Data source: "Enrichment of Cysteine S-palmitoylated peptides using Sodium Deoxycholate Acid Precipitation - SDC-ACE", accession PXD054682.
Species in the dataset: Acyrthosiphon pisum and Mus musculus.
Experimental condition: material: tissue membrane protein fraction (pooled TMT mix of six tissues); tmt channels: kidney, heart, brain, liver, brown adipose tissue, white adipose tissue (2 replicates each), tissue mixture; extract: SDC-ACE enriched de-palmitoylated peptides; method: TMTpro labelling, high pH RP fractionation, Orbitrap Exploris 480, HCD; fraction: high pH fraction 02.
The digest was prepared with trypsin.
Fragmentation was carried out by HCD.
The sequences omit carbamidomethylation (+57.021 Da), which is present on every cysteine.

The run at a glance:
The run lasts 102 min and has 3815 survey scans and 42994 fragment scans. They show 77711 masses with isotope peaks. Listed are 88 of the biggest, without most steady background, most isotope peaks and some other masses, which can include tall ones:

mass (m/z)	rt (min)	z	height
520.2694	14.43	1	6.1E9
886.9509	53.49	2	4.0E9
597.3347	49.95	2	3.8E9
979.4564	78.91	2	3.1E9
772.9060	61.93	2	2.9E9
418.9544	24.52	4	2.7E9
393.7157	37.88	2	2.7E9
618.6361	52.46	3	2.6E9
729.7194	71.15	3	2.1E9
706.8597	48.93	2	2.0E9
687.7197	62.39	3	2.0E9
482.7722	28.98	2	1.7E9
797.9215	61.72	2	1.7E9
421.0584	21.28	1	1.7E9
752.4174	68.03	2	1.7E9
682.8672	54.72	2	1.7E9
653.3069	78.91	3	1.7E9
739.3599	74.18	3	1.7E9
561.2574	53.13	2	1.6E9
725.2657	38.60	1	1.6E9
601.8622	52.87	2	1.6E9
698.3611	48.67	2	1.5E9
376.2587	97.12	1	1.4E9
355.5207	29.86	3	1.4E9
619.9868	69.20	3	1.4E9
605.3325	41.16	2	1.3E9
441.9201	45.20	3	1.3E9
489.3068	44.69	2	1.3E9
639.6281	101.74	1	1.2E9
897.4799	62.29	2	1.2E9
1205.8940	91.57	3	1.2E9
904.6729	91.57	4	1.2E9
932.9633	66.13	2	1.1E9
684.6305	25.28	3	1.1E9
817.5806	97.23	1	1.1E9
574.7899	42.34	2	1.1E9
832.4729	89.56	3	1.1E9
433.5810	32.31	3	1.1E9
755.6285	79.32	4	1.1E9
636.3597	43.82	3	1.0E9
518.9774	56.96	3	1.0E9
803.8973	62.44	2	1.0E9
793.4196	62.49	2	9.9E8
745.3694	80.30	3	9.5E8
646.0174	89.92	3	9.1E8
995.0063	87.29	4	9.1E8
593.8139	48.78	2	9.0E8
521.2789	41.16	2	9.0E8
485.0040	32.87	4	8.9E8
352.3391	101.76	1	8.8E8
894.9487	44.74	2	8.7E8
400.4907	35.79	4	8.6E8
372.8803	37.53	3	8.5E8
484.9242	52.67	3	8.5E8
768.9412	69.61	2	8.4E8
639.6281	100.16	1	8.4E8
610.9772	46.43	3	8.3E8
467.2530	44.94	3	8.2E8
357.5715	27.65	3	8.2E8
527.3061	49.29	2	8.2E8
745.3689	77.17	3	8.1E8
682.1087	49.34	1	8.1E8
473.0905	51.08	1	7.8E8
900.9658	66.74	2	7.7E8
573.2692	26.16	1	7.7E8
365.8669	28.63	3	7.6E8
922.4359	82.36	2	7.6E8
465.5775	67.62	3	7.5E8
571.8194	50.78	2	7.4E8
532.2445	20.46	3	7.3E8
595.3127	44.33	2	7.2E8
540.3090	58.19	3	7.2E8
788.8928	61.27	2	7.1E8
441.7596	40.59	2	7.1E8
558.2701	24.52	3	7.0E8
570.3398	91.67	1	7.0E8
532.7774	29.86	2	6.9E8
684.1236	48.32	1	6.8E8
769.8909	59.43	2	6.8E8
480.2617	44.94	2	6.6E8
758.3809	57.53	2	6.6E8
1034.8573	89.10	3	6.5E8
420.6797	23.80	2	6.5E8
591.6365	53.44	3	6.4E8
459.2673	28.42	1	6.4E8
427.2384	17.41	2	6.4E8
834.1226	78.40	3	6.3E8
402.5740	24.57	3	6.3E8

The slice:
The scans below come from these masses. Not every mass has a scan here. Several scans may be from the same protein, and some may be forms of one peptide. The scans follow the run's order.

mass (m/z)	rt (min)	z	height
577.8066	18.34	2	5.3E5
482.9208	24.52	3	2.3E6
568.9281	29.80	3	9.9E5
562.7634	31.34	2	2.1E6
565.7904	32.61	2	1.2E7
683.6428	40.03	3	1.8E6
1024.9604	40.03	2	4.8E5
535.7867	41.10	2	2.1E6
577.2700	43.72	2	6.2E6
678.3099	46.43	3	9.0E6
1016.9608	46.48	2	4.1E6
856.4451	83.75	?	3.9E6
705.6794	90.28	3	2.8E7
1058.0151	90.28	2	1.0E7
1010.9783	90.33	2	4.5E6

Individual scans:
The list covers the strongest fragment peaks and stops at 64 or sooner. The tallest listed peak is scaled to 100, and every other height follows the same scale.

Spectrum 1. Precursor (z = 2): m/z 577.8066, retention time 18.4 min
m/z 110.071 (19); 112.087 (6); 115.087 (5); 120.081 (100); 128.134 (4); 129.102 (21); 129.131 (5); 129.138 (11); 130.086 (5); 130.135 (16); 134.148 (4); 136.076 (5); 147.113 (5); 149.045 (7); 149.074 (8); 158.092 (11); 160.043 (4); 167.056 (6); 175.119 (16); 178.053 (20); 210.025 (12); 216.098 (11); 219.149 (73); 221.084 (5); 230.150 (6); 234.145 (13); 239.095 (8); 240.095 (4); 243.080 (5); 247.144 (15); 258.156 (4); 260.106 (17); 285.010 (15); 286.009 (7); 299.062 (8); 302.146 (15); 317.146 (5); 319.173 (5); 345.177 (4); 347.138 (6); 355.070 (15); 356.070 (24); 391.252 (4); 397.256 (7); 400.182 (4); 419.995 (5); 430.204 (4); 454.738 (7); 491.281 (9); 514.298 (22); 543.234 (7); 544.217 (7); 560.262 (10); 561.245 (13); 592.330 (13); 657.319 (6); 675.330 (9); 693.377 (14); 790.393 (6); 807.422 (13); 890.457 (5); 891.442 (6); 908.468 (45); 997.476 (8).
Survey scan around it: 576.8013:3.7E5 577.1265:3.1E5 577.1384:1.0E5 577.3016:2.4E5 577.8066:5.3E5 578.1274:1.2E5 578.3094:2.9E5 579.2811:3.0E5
Interpreted peaks: 147.113 y1 +K; 234.145 y2 +S; 491.281 y4 +KE; 592.330 y5 +T; 693.377 y6 +T; 807.422 y7 +N; 908.468 y8 +T; 454.738 y8^2+; 247.144 b2 +FV; 129.102 y1-18; 130.086 y1-17; 345.177 y3-18; 790.393 y7-17; 890.457 y8-18; 891.442 y8-17; 219.149 a2; 216.098 internal TN; 230.150 internal TK; 317.146 internal TNT; 120.081 immonium F
Rank 1: FVTNTTKESK
Match probability: 0.99

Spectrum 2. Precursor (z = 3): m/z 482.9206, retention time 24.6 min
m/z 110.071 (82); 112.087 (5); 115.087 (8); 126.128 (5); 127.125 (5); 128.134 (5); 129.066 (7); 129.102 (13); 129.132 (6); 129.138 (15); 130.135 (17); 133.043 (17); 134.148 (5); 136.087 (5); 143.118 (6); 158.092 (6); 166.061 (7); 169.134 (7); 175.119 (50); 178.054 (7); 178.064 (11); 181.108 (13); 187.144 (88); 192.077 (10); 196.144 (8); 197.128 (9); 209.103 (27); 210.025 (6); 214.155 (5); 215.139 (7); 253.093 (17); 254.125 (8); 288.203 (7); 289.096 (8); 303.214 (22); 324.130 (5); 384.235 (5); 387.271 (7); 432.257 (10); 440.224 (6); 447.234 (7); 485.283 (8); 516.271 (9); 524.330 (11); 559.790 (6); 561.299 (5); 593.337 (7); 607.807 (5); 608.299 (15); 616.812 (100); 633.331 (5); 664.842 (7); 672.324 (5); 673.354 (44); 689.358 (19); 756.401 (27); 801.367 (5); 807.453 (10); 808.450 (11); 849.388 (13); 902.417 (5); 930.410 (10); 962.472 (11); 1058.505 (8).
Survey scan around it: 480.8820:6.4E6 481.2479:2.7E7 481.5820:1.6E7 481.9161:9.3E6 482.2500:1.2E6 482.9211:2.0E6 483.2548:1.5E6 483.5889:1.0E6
Interpreted peaks: 175.119 y1 +R; 303.214 y2 +K; 432.257 y3 +E; 561.299 y4 +E; 689.358 y6 +AG; 849.388 y7 +C; 962.472 y8 +L; 559.790 y9^2+ +R; 616.812 y10^2+ +N; 673.354 y11^2+ +L; 215.139 b2 +TL; 485.283 b4 +NR; 158.092 y1-17; 607.807 y10-18^2+; 608.299 y10-17^2+; 664.842 y11-17^2+; 197.128 b2-18; 187.144 a2; 129.066 internal AG; 289.096 internal CAG; 384.235 internal LNR; 112.087 immonium R-17; 133.043 immonium C(cam)
Rank 1: TLNRLCAGEEKR
Match probability: 0.99

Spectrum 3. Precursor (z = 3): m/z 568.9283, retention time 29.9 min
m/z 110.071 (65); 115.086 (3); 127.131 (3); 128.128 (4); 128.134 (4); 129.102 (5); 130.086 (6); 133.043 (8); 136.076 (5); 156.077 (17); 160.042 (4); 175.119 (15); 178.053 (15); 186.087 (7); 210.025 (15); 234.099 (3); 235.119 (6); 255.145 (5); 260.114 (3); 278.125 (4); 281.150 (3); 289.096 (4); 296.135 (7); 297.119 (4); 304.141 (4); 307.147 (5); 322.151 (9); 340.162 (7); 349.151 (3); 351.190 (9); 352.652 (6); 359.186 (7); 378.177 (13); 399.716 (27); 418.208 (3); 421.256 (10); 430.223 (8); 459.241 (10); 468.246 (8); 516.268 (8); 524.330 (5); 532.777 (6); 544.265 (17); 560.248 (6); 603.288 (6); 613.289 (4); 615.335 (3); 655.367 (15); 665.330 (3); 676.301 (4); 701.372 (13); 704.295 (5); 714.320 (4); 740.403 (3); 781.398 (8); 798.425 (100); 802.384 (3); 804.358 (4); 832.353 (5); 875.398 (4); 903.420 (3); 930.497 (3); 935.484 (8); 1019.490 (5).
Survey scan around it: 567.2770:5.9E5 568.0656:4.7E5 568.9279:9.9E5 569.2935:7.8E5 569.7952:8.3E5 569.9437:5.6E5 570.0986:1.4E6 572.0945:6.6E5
Interpreted peaks: 156.077 y1 +H; 255.145 y2 +V; 418.208 y3 +Y; 603.288 y5 +GQ; 802.384 y7 +AQ; 359.186 b3 +RAM; 430.223 b4 +A; 544.265 b5 +N; 704.295 b6 +C; 352.652 b6^2+; 832.353 b7 +Q; 714.320 y6-17; 516.268 a5; 676.301 a6; 804.358 a7; 349.151 internal GQY; 110.071 immonium H; 133.043 immonium C(cam); 136.076 immonium Y
Rank 1: RAMANCQAAQGQYVH
Match probability: 0.99

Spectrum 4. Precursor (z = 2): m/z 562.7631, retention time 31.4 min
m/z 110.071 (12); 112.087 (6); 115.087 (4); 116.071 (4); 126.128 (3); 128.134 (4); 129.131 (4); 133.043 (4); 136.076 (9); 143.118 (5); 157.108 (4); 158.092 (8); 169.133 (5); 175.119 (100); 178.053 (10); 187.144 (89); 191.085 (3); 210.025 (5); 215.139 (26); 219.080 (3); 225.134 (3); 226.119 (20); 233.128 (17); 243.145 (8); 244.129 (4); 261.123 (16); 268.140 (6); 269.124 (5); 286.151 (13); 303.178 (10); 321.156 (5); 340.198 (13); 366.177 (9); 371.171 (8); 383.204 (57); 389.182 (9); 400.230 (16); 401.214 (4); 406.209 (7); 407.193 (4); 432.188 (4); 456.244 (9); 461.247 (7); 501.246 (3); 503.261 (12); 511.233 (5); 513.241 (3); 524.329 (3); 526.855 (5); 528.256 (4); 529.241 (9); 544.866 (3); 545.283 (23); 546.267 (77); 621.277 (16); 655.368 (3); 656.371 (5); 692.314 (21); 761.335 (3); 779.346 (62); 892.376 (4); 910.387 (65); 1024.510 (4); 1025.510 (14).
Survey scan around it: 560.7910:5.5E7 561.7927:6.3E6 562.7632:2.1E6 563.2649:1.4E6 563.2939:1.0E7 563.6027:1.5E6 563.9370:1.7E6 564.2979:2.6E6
Interpreted peaks: 175.119 y1 +R; 461.247 y4 +SQA; 621.277 y5 +C; 692.314 y6 +A; 779.346 y7 +S; 910.387 y8 +M; 215.139 b2 +TL; 157.108 y1-18; 158.092 y1-17; 761.335 y7-18; 892.376 y8-18; 187.144 a2; 191.085 internal MS-28; 219.080 internal MS; 112.087 immonium R-17; 133.043 immonium C(cam)
Rank 1: TLMSACSQAR
Match probability: 0.95
Runners-up: TLMSACSAQR, probability 0.05
The order of two neighbouring residues is in doubt.

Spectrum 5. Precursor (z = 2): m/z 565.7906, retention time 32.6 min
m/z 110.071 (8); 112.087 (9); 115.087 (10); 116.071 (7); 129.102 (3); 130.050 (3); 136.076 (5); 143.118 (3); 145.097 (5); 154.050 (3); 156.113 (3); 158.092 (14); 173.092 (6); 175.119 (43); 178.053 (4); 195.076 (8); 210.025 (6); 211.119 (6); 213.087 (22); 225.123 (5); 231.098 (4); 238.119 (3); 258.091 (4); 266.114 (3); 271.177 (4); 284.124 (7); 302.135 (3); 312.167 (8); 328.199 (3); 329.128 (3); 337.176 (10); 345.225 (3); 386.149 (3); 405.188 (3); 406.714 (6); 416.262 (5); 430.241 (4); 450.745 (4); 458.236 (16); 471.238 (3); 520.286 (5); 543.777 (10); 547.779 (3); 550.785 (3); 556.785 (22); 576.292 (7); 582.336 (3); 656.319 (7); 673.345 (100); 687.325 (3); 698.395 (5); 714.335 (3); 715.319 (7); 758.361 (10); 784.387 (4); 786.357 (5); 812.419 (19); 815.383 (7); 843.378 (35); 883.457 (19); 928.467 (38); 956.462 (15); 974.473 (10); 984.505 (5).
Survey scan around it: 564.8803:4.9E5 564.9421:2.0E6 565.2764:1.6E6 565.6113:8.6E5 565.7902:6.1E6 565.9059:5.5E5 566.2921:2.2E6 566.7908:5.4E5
Interpreted peaks: 175.119 y1 +R; 345.225 y3 +GL; 416.262 y4 +A; 576.292 y5 +C; 673.345 y6 +P; 337.176 y6^2+; 450.745 y8^2+ +AR; 130.050 b1 +(+42.01)-S; 231.098 b2 +T; 302.135 b3 +A; 458.236 b4 +R; 715.319 b6 +PC; 786.357 b7 +A; 843.378 b8 +G; 956.462 b9 +L; 158.092 y1-17; 271.177 y2-17; 328.199 y3-17; 656.319 y6-17; 812.419 y7-17; 406.714 y7-17^2+; 883.457 y8-17; 984.505 y9-17; 213.087 b2-18; 284.124 b3-18; 430.241 a4; 687.325 a6; 758.361 a7; 815.383 a8; 928.467 a9; 556.785 parent-18^2+; 145.097 internal TA-28; 173.092 internal TA; 258.091 internal PC; 329.128 internal PCA; 386.149 internal PCAG; 112.087 immonium R-17
Rank 1: (+42.01)-STARPCAGLR
Match probability: 0.99

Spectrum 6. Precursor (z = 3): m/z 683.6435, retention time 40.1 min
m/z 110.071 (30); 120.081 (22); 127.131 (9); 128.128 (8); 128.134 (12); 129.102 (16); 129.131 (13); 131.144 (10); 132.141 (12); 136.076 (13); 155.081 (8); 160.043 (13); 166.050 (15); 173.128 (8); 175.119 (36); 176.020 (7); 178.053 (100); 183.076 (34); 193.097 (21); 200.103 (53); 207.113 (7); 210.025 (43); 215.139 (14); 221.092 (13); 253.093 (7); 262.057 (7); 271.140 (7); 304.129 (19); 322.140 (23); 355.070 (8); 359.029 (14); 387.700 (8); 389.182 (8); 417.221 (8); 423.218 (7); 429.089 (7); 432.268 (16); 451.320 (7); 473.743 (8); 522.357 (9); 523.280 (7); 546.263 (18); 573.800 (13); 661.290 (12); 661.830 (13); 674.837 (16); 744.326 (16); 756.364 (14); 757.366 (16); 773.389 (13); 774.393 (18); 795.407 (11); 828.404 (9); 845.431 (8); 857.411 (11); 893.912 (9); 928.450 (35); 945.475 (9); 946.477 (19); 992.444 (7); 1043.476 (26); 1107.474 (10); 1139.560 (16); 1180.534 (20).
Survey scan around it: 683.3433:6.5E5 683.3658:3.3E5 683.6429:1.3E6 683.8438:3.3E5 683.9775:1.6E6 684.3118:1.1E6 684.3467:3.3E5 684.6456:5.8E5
Interpreted peaks: 175.119 y1 +R; 417.221 y3 +NQ; 546.263 y4 +E; 661.290 y5 +D; 992.444 y8 +ALM(+15.99); 1107.474 y9 +D; 200.103 b2 +AQ; 271.140 b3 +A; 322.140 y5-18^2+; 744.326 y6-64; 857.411 y7-64; 928.450 y8-64; 1043.476 y9-64; 1180.534 y10-64; 183.076 b2-17; 110.071 immonium H; 120.081 immonium F
Rank 1: AQASFTAQHDALM(+15.99)DENQR
Match probability: 0.90

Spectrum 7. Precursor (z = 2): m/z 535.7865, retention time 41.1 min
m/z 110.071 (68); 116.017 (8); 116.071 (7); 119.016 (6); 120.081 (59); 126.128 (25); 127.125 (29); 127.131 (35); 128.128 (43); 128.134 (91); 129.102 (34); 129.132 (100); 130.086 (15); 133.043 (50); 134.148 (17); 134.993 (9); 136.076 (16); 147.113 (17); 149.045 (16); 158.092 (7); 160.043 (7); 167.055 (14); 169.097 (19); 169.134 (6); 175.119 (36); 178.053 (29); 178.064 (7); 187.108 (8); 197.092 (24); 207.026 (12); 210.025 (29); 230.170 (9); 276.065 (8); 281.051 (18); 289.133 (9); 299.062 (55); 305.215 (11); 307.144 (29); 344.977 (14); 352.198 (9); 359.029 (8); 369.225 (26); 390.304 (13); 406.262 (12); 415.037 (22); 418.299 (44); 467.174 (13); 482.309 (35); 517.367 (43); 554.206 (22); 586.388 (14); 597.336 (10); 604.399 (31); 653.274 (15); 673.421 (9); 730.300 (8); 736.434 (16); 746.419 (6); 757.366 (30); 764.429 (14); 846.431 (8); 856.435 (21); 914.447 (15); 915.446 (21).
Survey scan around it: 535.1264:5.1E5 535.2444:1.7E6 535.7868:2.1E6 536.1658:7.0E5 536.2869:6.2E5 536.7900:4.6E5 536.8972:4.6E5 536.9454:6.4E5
Interpreted peaks: no assignments
Rank 1: unknown

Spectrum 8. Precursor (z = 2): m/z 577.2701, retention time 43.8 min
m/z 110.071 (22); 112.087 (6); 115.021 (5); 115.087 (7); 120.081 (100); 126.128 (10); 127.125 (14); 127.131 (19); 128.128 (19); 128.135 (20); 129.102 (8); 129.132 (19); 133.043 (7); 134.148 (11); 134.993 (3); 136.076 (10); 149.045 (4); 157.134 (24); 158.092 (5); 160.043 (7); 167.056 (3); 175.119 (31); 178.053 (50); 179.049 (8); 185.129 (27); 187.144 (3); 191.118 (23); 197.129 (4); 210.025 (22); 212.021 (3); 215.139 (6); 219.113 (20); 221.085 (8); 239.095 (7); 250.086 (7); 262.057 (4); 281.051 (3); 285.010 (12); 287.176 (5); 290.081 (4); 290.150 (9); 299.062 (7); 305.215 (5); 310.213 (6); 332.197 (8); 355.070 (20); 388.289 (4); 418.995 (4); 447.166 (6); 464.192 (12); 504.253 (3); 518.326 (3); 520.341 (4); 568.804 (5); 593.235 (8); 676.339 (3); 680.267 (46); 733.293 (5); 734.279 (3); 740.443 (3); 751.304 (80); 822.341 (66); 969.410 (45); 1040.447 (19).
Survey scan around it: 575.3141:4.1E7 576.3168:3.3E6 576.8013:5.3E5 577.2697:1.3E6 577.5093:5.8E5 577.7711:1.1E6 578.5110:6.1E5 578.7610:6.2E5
Interpreted peaks: 175.119 y1 +R; 464.192 y3 +CE; 593.235 y4 +E; 680.267 y5 +S; 751.304 y6 +A; 822.341 y7 +A; 969.410 y8 +F; 1040.447 y9 +A; 185.129 b2 +LA; 332.197 b3 +F; 158.092 y1-17; 447.166 y3-17; 733.293 y6-18; 734.279 y6-17; 157.134 a2; 191.118 internal AF-28; 219.113 internal AF; 290.081 internal EC; 290.150 internal AFA; 112.087 immonium R-17; 120.081 immonium F; 133.043 immonium C(cam)
Rank 1: LAFAASECER
Match probability: 0.99

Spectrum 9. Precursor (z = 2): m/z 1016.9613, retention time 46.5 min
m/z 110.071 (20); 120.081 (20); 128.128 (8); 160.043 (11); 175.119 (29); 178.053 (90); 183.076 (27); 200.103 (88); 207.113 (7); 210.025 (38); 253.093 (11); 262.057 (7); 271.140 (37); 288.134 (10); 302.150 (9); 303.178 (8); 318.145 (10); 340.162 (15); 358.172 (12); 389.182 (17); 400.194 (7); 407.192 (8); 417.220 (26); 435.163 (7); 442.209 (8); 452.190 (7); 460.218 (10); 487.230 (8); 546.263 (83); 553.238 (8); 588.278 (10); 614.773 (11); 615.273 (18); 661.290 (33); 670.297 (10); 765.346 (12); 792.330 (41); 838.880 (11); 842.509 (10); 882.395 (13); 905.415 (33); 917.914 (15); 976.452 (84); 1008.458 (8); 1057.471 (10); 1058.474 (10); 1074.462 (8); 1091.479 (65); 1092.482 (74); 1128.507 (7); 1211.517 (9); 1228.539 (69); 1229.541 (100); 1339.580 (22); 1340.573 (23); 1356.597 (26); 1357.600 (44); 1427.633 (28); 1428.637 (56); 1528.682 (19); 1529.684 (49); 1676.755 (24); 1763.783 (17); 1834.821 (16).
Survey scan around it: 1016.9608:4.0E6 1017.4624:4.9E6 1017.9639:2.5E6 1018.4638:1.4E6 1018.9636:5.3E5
Compared with scan 6, the neutral mass is about 16.00 Da lighter. The peaks in common include scan 6's b2, b3, y1, y3, y4 and y5. Shifted by that mass: that scan's y8 to 976.452, y9 to 1091.479.
Interpreted peaks: 175.119 y1 +R; 303.178 y2 +Q; 417.220 y3 +N; 546.263 y4 +E; 661.290 y5 +D; 792.330 y6 +M; 905.415 y7 +L; 976.452 y8 +A; 1091.479 y9 +D; 1228.539 y10 +H; 614.773 y10^2+; 1356.597 y11 +Q; 1427.633 y12 +A; 1528.682 y13 +T; 200.103 b2 +AQ; 271.140 b3 +A; 358.172 b4 +S; 1057.471 b10; 1128.507 b11 +A; 400.194 y3-17; 1074.462 y9-17; 1211.517 y10-17; 1339.580 y11-17; 183.076 b2-17; 340.162 b4-18; 487.230 b5-18; 588.278 b6-18; 253.093 internal HD; 407.192 internal ASFT; 452.190 internal AQHD; 110.071 immonium H; 120.081 immonium F; 1058.474 b10 isotope; 1092.482 y9 isotope; 1229.541 y10 isotope; 1340.573 y11-17 isotope
Rank 1: AQASFTAQHDALMDENQR
Match probability: 0.99

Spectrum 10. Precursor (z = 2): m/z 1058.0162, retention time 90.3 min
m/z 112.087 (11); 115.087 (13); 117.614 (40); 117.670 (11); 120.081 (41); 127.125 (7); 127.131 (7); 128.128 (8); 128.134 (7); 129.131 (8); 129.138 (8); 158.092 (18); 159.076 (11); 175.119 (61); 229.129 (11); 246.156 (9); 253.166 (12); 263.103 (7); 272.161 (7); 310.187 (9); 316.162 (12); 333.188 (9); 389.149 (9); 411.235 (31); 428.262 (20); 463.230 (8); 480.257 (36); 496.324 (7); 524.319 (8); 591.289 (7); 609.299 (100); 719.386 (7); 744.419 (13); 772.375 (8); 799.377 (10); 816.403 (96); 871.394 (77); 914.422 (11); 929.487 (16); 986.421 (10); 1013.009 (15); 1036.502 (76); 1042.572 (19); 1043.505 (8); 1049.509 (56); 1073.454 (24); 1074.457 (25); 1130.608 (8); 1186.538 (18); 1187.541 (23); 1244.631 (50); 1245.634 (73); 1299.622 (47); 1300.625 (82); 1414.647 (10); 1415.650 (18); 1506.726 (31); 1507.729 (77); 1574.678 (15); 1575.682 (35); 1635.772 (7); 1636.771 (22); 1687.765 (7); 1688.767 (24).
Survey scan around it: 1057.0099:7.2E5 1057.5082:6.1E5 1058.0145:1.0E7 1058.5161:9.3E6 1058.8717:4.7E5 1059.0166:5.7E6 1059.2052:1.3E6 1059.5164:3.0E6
Interpreted peaks: 175.119 y1 +R; 246.156 y2 +A; 333.188 y3 +S; 480.257 y4 +F; 609.299 y5 +E; 871.394 y7 +FD; 986.421 y8 +D; 1073.454 y9 +S; 1186.538 y10 +L; 1299.622 y11 +L; 1414.647 y12 +D; 1574.678 y13 +C; 1687.765 y14 +I; 159.076 b2 +TG; 272.161 b3 +L; 428.262 b4 +R; 816.403 b7 +ICD; 929.487 b8 +L; 1042.572 b9 +L; 1244.631 b11 +SD; 1506.726 b13 +FD; 1635.772 b14 +E; 158.092 y1-17; 229.129 y2-17; 316.162 y3-17; 463.230 y4-17; 591.289 y5-18; 411.235 b4-17; 524.319 b5-17; 799.377 b7-17; 263.103 internal DF; 389.149 internal ICD; 112.087 immonium R-17; 120.081 immonium F; 1074.457 y9 isotope; 1187.541 y10 isotope; 1245.634 b11 isotope
Rank 1: TGLRICDLLSDFDEFSAR
Match probability: 0.99

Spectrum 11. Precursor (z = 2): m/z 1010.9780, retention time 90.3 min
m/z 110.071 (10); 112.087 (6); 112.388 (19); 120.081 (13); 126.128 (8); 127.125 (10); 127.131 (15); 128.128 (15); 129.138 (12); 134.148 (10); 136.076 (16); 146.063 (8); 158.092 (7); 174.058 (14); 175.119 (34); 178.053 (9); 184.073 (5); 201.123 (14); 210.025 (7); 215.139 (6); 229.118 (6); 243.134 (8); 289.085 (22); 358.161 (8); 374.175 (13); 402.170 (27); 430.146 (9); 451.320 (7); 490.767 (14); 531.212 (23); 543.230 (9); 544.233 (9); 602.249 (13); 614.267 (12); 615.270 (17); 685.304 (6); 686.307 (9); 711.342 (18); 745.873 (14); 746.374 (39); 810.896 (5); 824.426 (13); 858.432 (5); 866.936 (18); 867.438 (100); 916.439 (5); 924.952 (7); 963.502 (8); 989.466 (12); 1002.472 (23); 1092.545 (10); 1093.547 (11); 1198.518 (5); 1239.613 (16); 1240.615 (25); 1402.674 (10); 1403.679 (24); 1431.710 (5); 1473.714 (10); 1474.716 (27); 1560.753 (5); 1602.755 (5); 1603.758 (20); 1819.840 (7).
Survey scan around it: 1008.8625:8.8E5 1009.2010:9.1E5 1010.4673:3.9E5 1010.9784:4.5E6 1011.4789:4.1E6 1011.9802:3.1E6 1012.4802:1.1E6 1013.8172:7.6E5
Interpreted peaks: 175.119 y1 +R; 711.342 y6; 824.426 y7 +I; 490.767 y8^2+ +R; 745.873 y12^2+; 866.936 y14^2+ +IE; 174.058 b1 +(+42.01)-M; 289.085 b2 +D; 402.170 b3 +I; 531.212 b4 +E; 602.249 b5 +A; 158.092 y1-17; 963.502 y8-17; 1092.545 y9-17; 1239.613 y10-17; 1402.674 y11-17; 1473.714 y12-17; 1602.755 y13-17; 146.063 a1; 374.175 a3; 358.161 internal DIE; 112.087 immonium R-17; 120.081 immonium F; 136.076 immonium Y; 1093.547 y9-17 isotope
Rank 1: (+42.01)-MDIEAYFERIGYQSTR
Match probability: 0.99

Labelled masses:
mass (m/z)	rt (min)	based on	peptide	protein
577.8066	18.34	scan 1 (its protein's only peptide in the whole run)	FVTNTTKESK	Hdhd2 (rests on one peptide)
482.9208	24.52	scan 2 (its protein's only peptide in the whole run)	TLNRLCAGEEKR	Atp11c (rests on one peptide)
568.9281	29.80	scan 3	RAMANCQAAQGQYVH	Aldob
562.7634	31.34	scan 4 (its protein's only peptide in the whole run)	TLMSACSQAR	Dop1a (rests on one peptide)
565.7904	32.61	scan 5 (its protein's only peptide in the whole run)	(+42.01)-STARPCAGLR	Yrdc (rests on one peptide)
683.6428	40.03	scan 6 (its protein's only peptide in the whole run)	AQASFTAQHDALM(+15.99)DENQR	Abcc6 (rests on one peptide)
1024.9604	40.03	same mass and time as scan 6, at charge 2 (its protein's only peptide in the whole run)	AQASFTAQHDALM(+15.99)DENQR	Abcc6 (rests on one peptide)
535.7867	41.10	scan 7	unassigned	-
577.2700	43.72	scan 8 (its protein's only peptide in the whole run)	LAFAASECER	Vars2 (rests on one peptide)
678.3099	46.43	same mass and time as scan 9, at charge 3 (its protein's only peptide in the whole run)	AQASFTAQHDALMDENQR	Abcc6 (rests on one peptide)
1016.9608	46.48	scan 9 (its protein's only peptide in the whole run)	AQASFTAQHDALMDENQR	Abcc6 (rests on one peptide)
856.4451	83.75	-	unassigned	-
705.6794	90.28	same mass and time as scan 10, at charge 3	TGLRICDLLSDFDEFSAR	Adss1
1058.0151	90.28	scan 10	TGLRICDLLSDFDEFSAR	Adss1
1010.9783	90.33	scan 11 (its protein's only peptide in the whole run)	(+42.01)-MDIEAYFERIGYQSTR	Nat2 (rests on one peptide)